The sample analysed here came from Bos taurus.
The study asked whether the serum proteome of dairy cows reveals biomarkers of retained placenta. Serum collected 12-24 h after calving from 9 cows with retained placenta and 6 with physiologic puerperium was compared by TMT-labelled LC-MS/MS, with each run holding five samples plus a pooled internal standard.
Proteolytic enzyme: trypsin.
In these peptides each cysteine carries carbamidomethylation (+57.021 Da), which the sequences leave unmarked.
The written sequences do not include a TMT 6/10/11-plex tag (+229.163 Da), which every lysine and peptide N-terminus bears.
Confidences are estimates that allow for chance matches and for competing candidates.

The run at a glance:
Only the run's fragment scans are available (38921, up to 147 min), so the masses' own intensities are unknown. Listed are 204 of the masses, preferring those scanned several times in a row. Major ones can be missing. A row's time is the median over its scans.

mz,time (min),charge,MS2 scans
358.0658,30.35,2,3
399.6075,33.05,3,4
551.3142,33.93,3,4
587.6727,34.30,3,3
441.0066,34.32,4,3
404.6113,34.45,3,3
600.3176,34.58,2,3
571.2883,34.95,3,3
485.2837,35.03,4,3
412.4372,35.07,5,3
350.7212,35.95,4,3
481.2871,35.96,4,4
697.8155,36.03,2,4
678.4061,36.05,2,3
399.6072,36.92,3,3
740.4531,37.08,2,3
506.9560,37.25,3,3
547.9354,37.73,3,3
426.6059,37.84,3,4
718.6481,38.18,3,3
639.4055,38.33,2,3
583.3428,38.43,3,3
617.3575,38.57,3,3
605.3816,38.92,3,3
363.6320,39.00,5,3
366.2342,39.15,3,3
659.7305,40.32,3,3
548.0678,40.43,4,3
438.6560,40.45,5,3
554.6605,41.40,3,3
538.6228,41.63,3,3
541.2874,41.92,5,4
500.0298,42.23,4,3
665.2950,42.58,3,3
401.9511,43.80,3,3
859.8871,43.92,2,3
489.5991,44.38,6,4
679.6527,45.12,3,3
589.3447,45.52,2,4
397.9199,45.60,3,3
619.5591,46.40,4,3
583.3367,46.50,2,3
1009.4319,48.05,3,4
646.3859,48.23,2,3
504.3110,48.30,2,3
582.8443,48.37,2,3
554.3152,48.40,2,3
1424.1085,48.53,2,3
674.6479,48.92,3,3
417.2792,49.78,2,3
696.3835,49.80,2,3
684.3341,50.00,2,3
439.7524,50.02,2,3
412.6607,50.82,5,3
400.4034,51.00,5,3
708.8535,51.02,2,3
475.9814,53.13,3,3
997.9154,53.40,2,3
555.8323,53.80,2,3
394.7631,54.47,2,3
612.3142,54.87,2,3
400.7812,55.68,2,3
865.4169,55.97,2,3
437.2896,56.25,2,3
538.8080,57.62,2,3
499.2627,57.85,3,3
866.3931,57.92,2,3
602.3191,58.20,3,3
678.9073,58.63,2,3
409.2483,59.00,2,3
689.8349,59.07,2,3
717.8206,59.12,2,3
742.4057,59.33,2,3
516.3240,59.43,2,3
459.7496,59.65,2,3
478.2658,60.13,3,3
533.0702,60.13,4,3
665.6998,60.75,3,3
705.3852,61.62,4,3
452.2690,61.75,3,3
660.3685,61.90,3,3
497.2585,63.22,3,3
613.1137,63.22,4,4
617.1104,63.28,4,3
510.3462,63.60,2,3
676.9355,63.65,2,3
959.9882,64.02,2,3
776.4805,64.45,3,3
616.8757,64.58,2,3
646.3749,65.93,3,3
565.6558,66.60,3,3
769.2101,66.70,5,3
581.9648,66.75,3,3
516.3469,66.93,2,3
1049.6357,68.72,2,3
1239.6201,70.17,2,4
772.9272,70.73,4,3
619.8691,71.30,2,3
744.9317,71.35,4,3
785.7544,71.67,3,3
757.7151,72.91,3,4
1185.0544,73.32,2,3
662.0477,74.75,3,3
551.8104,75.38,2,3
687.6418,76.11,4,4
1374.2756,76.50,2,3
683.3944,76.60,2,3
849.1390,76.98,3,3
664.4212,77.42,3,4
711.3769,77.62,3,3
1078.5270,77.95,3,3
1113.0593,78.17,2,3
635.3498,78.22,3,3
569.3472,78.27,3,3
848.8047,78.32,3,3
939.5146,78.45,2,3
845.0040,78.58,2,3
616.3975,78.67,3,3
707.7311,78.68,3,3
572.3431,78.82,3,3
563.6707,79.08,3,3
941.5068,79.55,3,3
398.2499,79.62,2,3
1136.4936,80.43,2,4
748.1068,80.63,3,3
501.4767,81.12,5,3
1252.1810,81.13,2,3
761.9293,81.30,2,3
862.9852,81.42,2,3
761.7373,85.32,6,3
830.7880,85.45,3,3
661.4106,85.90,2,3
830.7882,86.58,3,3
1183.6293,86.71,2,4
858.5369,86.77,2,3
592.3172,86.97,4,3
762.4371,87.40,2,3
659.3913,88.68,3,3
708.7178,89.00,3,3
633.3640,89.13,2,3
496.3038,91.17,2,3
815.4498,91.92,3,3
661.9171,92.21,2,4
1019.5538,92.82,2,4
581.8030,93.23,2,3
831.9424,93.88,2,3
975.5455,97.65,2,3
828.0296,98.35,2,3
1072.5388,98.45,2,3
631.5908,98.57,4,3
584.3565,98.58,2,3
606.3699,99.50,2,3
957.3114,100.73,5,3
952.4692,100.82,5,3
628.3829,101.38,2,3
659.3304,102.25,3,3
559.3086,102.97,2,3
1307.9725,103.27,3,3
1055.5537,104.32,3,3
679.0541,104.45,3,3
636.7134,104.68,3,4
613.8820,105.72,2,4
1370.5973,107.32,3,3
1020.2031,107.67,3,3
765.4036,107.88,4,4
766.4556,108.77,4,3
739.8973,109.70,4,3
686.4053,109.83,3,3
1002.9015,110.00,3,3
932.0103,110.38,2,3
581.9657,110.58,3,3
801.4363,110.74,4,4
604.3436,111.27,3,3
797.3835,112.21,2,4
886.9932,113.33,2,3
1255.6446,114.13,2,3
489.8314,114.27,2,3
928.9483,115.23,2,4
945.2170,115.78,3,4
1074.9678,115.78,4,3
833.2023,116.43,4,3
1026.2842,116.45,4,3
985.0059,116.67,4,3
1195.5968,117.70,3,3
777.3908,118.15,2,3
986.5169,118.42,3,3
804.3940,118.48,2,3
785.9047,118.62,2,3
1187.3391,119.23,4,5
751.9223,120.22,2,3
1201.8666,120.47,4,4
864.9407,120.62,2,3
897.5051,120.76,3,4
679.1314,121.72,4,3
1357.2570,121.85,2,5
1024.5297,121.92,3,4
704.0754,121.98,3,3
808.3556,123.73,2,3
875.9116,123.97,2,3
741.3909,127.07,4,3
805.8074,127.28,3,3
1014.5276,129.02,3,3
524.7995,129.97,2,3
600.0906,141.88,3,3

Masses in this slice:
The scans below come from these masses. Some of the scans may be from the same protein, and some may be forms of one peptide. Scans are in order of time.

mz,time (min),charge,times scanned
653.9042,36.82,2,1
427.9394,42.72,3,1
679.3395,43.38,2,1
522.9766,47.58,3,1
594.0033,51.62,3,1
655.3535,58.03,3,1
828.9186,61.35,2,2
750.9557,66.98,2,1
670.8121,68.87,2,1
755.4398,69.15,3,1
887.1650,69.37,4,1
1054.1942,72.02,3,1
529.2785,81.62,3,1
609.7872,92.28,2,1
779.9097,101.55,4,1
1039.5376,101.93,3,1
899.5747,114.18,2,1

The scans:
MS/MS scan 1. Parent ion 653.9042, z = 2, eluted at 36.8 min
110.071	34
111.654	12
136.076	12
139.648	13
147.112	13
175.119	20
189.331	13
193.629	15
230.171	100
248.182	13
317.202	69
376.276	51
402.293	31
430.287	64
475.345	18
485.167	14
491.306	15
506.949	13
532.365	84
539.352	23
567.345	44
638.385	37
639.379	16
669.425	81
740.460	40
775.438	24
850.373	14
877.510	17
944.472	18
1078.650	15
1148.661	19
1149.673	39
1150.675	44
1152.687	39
Putative peptide: SIHAHGVK (confidence 99%)
From: ferroxidase (CP, A0A3Q1NJB1)
What each peak is:
230.171,cleaved tag
532.365,y3
669.425,y4
317.202,b1
430.287,b2
376.276,y1
567.345,b3
740.460,y5
638.385,b4
110.071,H immonium
402.293,a2
775.438,b5
539.352,a3
475.345,y2
877.510,y6

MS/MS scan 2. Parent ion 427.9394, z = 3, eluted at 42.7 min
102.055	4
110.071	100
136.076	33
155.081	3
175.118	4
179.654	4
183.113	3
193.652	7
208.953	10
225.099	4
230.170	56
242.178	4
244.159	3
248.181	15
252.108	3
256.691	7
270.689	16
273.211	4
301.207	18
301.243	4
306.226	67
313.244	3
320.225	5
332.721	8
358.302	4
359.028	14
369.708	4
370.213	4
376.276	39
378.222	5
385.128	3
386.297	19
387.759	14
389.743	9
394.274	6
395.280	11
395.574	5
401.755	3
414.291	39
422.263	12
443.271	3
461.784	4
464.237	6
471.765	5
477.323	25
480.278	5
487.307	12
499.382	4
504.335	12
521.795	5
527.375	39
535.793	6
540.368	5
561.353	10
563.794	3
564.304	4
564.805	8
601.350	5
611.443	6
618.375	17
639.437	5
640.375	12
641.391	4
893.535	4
Putative peptide: IALHNQK (confidence 95%)
From: CRTC1 protein (CRTC1, A1A4H5)
What each peak is:
110.071,H immonium
230.170,cleaved tag
414.291,b2
527.375,b3
376.276,y1
386.297,a2
618.375,y3
487.307,y2-NH3
422.263,precursor-NH3+++
504.335,y2
389.743,b5++
332.721,b4++
378.222,y4++
601.350,y3-NH3
499.382,a3
369.708,y4-NH3++
244.159,y2-NH3++
252.108,internal HN

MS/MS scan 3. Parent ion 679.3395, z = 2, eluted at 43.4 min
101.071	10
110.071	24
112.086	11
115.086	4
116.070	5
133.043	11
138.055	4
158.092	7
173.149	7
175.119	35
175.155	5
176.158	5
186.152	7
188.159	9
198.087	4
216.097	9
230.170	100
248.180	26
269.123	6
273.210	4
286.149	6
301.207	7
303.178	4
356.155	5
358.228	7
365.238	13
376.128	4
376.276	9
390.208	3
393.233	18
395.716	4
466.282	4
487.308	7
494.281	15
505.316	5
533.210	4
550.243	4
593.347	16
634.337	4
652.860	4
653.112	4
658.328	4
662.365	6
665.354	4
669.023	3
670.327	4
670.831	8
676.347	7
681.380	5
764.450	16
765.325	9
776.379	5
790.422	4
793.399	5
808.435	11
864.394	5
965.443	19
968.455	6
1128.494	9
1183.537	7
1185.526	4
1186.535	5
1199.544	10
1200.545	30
Putative peptide: YTVSQCSQR (confidence 99%)
From: ferroxidase (CP, A0A3Q1NJB1)
What each peak is:
230.170,cleaved tag
175.119,y1
965.443,y8
393.233,b1
593.347,b3
494.281,b2
365.238,a1
808.435,b5
133.043,C(cam) immonium
112.086,R-NH3 immonium
101.071,Q immonium
765.325,y6
670.831,precursor-NH3++
158.092,y1-NH3
286.149,y2-NH3
662.365,b4-H2O
968.455,b6
864.394,y7
376.128,internal SQC
670.327,precursor-H2O++
303.178,y2
790.422,b5-H2O
533.210,y4-NH3
550.243,y4
466.282,a2
390.208,y3

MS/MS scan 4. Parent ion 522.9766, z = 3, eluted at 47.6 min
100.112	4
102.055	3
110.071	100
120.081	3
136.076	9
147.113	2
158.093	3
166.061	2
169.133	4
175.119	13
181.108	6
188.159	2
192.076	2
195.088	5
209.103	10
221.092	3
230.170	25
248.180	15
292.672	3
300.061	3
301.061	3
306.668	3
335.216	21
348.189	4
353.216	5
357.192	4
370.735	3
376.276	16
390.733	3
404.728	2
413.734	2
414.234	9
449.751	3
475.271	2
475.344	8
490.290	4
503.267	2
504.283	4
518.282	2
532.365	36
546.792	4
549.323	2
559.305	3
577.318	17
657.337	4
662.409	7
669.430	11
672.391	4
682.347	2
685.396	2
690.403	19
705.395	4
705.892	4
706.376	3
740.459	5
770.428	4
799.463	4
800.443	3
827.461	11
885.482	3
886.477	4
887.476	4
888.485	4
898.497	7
Compared with scan 1, this peptide measures about 260.11 Da heavier. Recurring here: that scan's y1, y2, y3, y4 and y5. Moved by the same mass: scan 1's b1 to 577.318 (b3 here), b2 to 690.403 (b4 here), b3 to 827.461 (b5 here), b4 to 898.497 (b6 here).
Putative peptide: PYSIHAHGVK (confidence 99%)
From: ferroxidase (CP, A0A3Q1NJB1)
What each peak is:
110.071,H immonium
532.365,y3
230.170,cleaved tag
335.216,y4++
690.403,b4
577.318,b3
376.276,y1
827.461,b5
669.430,y4
209.103,internal HA
136.076,Y immonium
414.234,b5++
475.344,y2
898.497,b6
662.409,a4
181.108,internal HA-CO
195.088,internal HG
740.459,y5
490.290,b2
672.391,b4-H2O
799.463,a5
546.792,b8++
370.735,y5++
449.751,b6++
559.305,b3-H2O
549.323,a3
518.282,b7++

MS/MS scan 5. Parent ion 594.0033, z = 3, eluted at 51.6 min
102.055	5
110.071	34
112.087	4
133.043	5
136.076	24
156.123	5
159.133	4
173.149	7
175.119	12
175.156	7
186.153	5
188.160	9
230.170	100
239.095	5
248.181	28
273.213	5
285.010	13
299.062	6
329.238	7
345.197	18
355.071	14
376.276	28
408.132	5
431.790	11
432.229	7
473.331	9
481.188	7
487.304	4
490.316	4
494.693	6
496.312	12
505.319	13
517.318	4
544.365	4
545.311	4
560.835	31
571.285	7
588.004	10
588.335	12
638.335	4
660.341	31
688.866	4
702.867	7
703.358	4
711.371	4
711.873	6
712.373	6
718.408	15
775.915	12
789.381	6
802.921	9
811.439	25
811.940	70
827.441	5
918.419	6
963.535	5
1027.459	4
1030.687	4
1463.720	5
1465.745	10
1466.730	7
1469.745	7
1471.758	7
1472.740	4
Putative peptide: DSLDEEKEK (confidence 99%)
From: ferroxidase (CP, A0A3Q1NJB1)
What each peak is:
230.170,cleaved tag
660.341,b4
560.835,y5++
376.276,y1
345.197,b1
718.408,y8++
505.319,y2
588.335,precursor-H2O+++ isotope
496.312,y4++
431.790,y3++
588.004,precursor-H2O+++
432.229,b2
702.867,b8++
789.381,b5
918.419,b6
102.055,E immonium
545.311,b3
517.318,a3
487.304,y2-H2O

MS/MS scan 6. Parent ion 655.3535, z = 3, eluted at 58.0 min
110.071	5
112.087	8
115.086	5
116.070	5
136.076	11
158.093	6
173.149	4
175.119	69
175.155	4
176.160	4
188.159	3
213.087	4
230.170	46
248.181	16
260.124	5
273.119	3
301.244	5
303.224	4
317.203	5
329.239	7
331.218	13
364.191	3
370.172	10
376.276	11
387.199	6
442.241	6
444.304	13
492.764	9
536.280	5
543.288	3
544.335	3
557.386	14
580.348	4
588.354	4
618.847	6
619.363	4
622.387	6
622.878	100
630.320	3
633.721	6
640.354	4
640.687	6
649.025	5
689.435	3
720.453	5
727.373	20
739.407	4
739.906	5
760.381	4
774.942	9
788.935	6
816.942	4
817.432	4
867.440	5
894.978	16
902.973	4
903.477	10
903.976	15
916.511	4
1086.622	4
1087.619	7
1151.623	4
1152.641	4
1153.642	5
Putative peptide: not identified

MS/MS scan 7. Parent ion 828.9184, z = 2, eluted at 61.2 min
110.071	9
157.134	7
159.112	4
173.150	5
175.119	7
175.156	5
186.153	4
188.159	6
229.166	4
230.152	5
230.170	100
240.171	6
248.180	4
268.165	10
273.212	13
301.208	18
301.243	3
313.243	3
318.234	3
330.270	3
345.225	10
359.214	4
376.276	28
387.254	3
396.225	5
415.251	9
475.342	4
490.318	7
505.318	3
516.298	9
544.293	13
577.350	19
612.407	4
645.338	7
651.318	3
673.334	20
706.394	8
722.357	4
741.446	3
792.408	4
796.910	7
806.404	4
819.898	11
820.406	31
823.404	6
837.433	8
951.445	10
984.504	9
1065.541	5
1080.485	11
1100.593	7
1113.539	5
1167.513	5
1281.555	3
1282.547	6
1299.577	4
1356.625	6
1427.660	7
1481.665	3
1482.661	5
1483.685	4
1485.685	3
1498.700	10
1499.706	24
Putative peptide: ANEEFMESNK (confidence 99%)
From: ferroxidase (CP, A0A3Q1NJB1)
What each peak is:
230.170,cleaved tag
820.406,b5
376.276,y1
673.334,b4
577.350,y3
301.208,b1
273.212,a1
544.293,b3
1080.485,b7
951.445,b6
415.251,b2
516.298,a3
984.504,y6
706.394,y4
837.433,y5
645.338,a4
490.318,y2
1356.625,y9
1113.539,y7
1167.513,b8
792.408,a5
1281.555,b9
387.254,a2

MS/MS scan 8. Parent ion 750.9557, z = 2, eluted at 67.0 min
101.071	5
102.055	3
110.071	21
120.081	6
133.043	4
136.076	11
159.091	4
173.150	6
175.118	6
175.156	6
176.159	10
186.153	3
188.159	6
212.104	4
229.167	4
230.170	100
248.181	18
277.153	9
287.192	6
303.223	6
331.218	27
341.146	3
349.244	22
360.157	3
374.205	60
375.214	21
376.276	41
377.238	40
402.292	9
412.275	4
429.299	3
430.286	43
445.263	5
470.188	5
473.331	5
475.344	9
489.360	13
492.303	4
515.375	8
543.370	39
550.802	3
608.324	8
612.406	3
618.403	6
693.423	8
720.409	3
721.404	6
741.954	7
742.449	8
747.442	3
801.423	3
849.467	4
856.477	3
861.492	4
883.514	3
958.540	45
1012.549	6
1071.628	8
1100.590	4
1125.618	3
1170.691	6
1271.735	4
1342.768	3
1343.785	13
Putative peptide: TVLPNEEIK (confidence 99%)
From: ferroxidase (CP, A0A3Q1NJB1)
What each peak is:
230.170,cleaved tag
958.540,y6
430.286,b2
376.276,y1
543.370,b3
331.218,b1
489.360,y2
402.292,a2
742.449,precursor-NH3++
515.375,a3
1071.628,y7
741.954,precursor-H2O++
1012.549,b7
303.223,a1
618.403,y3
1170.691,y8
470.188,internal PNEE
861.492,y5
412.275,b2-H2O
883.514,b6
747.442,y4
341.146,internal PNE
102.055,E immonium

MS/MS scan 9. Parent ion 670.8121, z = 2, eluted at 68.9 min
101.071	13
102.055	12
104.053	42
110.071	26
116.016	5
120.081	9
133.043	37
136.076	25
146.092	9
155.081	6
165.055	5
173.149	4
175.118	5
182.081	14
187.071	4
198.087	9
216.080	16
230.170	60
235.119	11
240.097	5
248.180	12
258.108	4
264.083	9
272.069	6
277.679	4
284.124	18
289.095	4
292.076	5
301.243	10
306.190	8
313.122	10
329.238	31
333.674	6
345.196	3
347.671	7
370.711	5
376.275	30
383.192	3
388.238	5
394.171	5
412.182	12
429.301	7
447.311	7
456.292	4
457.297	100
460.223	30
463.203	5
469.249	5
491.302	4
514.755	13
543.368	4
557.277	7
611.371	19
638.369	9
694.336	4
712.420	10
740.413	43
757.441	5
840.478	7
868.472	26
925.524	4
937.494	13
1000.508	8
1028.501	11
Putative peptide: VQPGEQCMY (confidence 99%)
From: ferroxidase (CP, A0A3Q1NJB1)
What each peak is:
457.297,b2
230.170,cleaved tag
740.413,b5
104.053,M immonium
133.043,C(cam) immonium
329.238,b1
868.472,b6
136.076,Y immonium
611.371,b4
284.124,internal PGE
182.081,y1
101.071,Q immonium
412.182,internal QPGE
102.055,E immonium
1028.501,b7
301.243,a1
712.420,a5
313.122,y2
1000.508,a7
429.301,a2
840.478,a6

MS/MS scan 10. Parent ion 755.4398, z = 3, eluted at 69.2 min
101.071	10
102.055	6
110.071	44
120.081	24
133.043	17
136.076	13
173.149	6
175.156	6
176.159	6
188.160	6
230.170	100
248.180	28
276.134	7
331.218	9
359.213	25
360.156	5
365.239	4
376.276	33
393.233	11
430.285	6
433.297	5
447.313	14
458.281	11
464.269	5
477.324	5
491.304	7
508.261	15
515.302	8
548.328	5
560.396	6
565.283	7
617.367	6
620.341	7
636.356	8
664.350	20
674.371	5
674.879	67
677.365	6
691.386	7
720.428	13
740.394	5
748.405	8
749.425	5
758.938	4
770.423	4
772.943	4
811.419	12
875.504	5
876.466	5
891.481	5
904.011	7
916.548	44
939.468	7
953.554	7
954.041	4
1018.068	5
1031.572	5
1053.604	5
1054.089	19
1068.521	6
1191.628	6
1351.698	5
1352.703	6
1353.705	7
Putative peptide: EVGPTYKDPVCLAK (confidence 99%)
From: ferroxidase (CP, A0A3Q1NJB1)
What each peak is:
230.170,cleaved tag
674.879,b8++
916.548,y6
376.276,y1
359.213,b1
133.043,C(cam) immonium
447.313,y2
720.428,y4
136.076,Y immonium
458.281,b2
331.218,a1
515.302,b3
636.356,internal YKD
904.011,y12++
953.554,y13++
617.367,b7++
560.396,y3
430.285,a2
102.055,E immonium
875.504,y11++
749.425,precursor-H2O+++
1031.572,y7
876.466,b6
772.943,b10++

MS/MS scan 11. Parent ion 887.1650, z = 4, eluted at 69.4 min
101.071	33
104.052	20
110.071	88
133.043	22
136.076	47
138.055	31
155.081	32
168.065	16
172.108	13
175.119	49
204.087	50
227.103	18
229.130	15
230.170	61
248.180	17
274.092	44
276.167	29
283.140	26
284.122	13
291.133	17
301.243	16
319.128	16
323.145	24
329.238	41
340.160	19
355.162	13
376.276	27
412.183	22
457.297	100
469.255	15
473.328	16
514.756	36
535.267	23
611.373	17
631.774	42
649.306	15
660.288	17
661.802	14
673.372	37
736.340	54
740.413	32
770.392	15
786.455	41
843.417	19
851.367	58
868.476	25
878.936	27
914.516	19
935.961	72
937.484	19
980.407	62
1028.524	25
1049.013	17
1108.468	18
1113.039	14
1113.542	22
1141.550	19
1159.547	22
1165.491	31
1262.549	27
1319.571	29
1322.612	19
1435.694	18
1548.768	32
Putative peptide: VQPGEQCMYILHANPEQGPGQEDSNCVTR with an M+2 precursor (confidence 99%)
From: ferroxidase (CP, A0A3Q1NJB1)
What each peak is:
457.297,b2
110.071,H immonium
935.961,b14++
980.407,y8
230.170,cleaved tag
851.367,y7
736.340,y6
175.119,y1
136.076,Y immonium
631.774,y11++
329.238,b1
101.071,Q immonium
155.081,internal PG
1548.768,b11
740.413,b5
1165.491,y10
276.167,y2
1319.571,y12
878.936,b13++
1262.549,y11
283.140,internal QPG
868.476,b6
323.145,internal HAN
535.267,y4
1113.542,b17++ isotope
1159.547,b8
412.183,internal QPGE
133.043,C(cam) immonium
104.052,M immonium
340.160,internal QGPG
843.417,b12++
1322.612,b9
1141.550,b18++
1435.694,b10
227.103,internal PE
1108.468,y9
611.373,b4
660.288,y12++
1049.013,b16++
301.243,a1
649.306,y5
1113.039,b17++
284.122,internal PGE
355.162,internal PEQ

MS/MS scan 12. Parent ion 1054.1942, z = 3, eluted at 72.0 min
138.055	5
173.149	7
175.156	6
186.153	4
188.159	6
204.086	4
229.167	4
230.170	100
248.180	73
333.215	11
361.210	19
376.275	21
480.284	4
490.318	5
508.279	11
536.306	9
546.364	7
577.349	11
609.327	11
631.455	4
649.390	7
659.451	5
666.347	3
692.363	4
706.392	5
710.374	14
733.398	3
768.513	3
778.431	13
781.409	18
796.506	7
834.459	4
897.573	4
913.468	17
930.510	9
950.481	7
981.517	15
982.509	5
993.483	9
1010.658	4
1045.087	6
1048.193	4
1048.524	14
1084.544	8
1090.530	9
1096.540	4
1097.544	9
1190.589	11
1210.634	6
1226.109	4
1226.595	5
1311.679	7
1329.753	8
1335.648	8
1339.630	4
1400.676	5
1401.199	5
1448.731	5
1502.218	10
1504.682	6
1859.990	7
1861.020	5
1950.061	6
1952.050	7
Putative peptide: MFTTAPDQVDKENEDFQESNK (confidence 99%)
From: ferroxidase (CP, A0A3Q1NJB1)
What each peak is:
230.170,cleaved tag
376.275,y1
361.210,b1
781.409,b5
913.468,y11++
981.517,y6
710.374,b4
1048.524,precursor-NH3+++
577.349,y3
508.279,b2
609.327,b3
333.215,a1
1190.589,y16++
993.483,b7
1090.530,b15++
1084.544,y14++
1335.648,b10
490.318,y2
1400.676,y20++
706.392,y4
480.284,a2
1226.109,y17++
1339.630,y9
1096.540,y7
1048.193,precursor-H2O+++
692.363,b4-H2O

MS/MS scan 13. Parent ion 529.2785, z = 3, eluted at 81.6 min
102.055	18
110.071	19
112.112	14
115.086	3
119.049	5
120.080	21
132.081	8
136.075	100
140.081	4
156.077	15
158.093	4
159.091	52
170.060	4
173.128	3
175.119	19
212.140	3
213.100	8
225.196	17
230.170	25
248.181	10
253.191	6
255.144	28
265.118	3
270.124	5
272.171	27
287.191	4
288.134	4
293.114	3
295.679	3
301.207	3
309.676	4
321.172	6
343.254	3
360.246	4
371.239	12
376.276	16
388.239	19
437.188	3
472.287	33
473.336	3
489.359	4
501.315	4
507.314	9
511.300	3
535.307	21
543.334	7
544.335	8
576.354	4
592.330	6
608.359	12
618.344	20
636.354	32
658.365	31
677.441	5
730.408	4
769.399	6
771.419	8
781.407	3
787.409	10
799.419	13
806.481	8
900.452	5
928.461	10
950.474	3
Putative peptide: GTFTYEWTVPR (confidence 99%)
From: ferroxidase (CP, A0A3Q1NJB1)
What each peak is:
136.075,Y immonium
159.091,W immonium
472.287,y4
636.354,b4
658.365,y5
255.144,y2-NH3
272.171,y2
230.170,cleaved tag
535.307,b3
120.080,F immonium
618.344,b4-H2O
388.239,b2
175.119,y1
102.055,E immonium
799.419,b5
371.239,y3
608.359,a4
787.409,y6
928.461,b6
507.314,a3
771.419,a5
769.399,y6-H2O
321.172,y5-NH3++
270.124,internal WT-H2O
360.246,a2
158.093,y1-NH3
288.134,internal WT
287.191,b1
265.118,internal TY
950.474,y7
293.114,internal YE
781.407,b5-H2O

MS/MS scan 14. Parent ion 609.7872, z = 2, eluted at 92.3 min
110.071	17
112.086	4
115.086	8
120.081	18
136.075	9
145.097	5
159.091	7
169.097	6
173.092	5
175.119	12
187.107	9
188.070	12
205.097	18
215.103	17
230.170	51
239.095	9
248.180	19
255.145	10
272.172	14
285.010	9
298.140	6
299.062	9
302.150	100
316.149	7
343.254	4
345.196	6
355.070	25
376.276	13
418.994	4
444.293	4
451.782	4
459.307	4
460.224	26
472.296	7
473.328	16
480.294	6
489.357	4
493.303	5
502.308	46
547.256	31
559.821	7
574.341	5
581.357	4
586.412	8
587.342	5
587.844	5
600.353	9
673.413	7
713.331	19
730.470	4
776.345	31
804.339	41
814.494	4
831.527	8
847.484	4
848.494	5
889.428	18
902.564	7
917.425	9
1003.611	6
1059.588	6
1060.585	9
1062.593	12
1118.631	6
Putative peptide: DDSPCIPW (confidence 98%)
From: ferroxidase (CP, A0A3Q1NJB1)
What each peak is:
302.150,y2
230.170,cleaved tag
804.339,b5
547.256,b3
776.345,a5
460.224,b2
205.097,y1
889.428,a6
917.425,b6
159.091,W immonium
345.196,b1

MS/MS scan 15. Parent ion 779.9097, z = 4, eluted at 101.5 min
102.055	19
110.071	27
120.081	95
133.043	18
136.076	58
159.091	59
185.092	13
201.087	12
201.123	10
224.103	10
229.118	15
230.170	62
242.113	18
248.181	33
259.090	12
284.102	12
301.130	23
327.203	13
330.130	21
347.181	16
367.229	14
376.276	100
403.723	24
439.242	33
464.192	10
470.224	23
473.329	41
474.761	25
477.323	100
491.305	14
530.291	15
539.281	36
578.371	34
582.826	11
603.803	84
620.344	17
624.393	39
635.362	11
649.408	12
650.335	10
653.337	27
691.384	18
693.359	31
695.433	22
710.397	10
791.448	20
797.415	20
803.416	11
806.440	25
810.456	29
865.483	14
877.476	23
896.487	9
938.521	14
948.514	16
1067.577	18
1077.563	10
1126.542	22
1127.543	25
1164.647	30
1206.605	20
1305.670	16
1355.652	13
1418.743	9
Putative peptide: HYYIAAEEVIWNYAPSGIDAFTK (confidence 99%)
From: ferroxidase (CP, A0A3Q1NJB1)
What each peak is:
477.323,y2
376.276,y1
120.081,F immonium
603.803,b8++
230.170,cleaved tag
159.091,W immonium
136.076,Y immonium
624.393,y3
539.281,b7++
439.242,b5++
693.359,b3
1164.647,y9
810.456,y5
653.337,b9++
110.071,H immonium
806.440,b4
474.761,b6++
403.723,b4++
301.130,internal WN
470.224,internal PSGID
877.476,b5
695.433,y4
330.130,internal AEE
1206.605,b8
102.055,E immonium
242.113,internal PSG
1305.670,b9
948.514,b6
347.181,b3++
229.118,internal EV
530.291,b2
367.229,b1
185.092,internal PS
201.087,internal AE
259.090,internal EE
582.826,y9++
224.103,internal PSG-H2O
201.123,internal EV-CO
1077.563,b7
464.192,internal WNY
1418.743,b10

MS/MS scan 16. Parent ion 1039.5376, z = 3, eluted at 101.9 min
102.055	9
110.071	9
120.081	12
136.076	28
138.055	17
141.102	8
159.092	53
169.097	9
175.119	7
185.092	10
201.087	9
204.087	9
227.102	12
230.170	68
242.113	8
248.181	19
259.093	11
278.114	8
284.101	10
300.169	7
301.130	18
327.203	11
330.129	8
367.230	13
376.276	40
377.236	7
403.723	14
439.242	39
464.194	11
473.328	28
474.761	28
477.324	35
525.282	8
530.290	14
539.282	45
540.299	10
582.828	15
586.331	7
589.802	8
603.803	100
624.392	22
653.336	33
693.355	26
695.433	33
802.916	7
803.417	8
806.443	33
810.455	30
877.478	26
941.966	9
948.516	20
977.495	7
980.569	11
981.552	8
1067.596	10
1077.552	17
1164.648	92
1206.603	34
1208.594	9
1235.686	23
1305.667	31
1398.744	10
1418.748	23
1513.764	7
Same neutral mass as scan 15, in a different charge state and at about the same time. Shared peaks include scan 15's b10, y1, y2, y3, y4, y5, y9 and y9++.
Putative peptide: HYYIAAEEVIWNYAPSGIDAFTK (confidence 90%)
From: ferroxidase (CP, A0A3Q1NJB1)
What each peak is:
603.803,b8++
1164.648,y9
230.170,cleaved tag
159.092,W immonium
539.282,b7++
376.276,y1
439.242,b5++
477.324,y2
1206.603,b8
806.443,b4
653.336,b9++
695.433,y4
1305.667,b9
810.455,y5
474.761,b6++
136.076,Y immonium
877.478,b5
693.355,b3
1418.748,b10
1235.686,y10
624.392,y3
948.516,b6
301.130,internal WN
1077.552,b7
582.828,y9++
530.290,b2
403.723,b4++
367.230,b1
120.081,F immonium
980.569,y7
464.194,internal WNY
259.093,internal EE
1398.744,y11
185.092,internal PS
1067.596,y8
201.087,internal AE
169.097,internal AP
110.071,H immonium
102.055,E immonium
141.102,internal AP-CO
803.417,b11++ isotope
278.114,internal NY
330.129,internal AEE
242.113,internal PSG
802.916,b11++
300.169,internal IW

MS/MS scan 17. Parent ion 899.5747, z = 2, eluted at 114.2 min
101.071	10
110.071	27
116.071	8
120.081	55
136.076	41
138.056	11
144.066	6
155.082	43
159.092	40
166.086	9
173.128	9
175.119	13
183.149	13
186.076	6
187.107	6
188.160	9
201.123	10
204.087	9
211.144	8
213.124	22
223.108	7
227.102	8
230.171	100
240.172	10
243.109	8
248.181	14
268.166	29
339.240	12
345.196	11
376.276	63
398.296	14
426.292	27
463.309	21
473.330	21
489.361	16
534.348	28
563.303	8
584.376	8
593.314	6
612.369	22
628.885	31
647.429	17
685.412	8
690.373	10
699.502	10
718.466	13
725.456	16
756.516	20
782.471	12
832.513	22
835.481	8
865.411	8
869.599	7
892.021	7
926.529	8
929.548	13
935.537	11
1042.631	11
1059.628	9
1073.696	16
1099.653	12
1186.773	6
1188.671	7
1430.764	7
Putative peptide: PVWLGFLGPIIK (confidence 99%)
From: ferroxidase (CP, A0A3Q1NJB1)
What each peak is:
230.171,cleaved tag
376.276,y1
120.081,F immonium
159.092,W immonium
268.166,internal LGP
426.292,b2
612.369,b3
756.516,y5
489.361,y2
1073.696,y8
725.456,b4
398.296,a2
929.548,b6
782.471,b5
1099.653,b8
1042.631,b7
699.502,y4
584.376,a3
869.599,y6
1186.773,y9

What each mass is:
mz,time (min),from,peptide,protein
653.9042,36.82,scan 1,SIHAHGVK,ferroxidase (A0A3Q1NJB1)
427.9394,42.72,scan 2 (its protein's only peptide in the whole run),IALHNQK,CRTC1 (rests on one peptide)
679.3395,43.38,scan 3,YTVSQCSQR,ferroxidase (A0A3Q1NJB1)
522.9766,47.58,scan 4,PYSIHAHGVK,ferroxidase (A0A3Q1NJB1)
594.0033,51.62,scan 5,DSLDEEKEK,ferroxidase (A0A3Q1NJB1)
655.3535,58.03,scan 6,unlabelled,-
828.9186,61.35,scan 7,ANEEFMESNK,ferroxidase (A0A3Q1NJB1)
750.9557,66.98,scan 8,TVLPNEEIK,ferroxidase (A0A3Q1NJB1)
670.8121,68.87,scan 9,VQPGEQCMY,ferroxidase (A0A3Q1NJB1)
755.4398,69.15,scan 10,EVGPTYKDPVCLAK,ferroxidase (A0A3Q1NJB1)
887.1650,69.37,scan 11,VQPGEQCMYILHANPEQGPGQEDSNCVTR with an M+2 precursor,ferroxidase (A0A3Q1NJB1)
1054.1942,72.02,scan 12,MFTTAPDQVDKENEDFQESNK,ferroxidase (A0A3Q1NJB1)
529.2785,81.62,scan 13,GTFTYEWTVPR,ferroxidase (A0A3Q1NJB1)
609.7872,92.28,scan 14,DDSPCIPW,ferroxidase (A0A3Q1NJB1)
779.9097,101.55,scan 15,HYYIAAEEVIWNYAPSGIDAFTK,ferroxidase (A0A3Q1NJB1)
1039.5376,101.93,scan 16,HYYIAAEEVIWNYAPSGIDAFTK,ferroxidase (A0A3Q1NJB1)
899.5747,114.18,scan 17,PVWLGFLGPIIK,ferroxidase (A0A3Q1NJB1)

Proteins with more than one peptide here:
- Scans 1, 3, 4, 5, 7, 8, 9, 10, 11, 12, 13, 14, 15, 16 and 17: 14 peptides of ferroxidase (CP, A0A3Q1NJB1). These scans cover residues 87-98, 149-177, 203-211, 372-394, 508-532, 594-614, 708-716, 826-835, 865-872, 943-952 and 1050-1058 of its 1060 residues.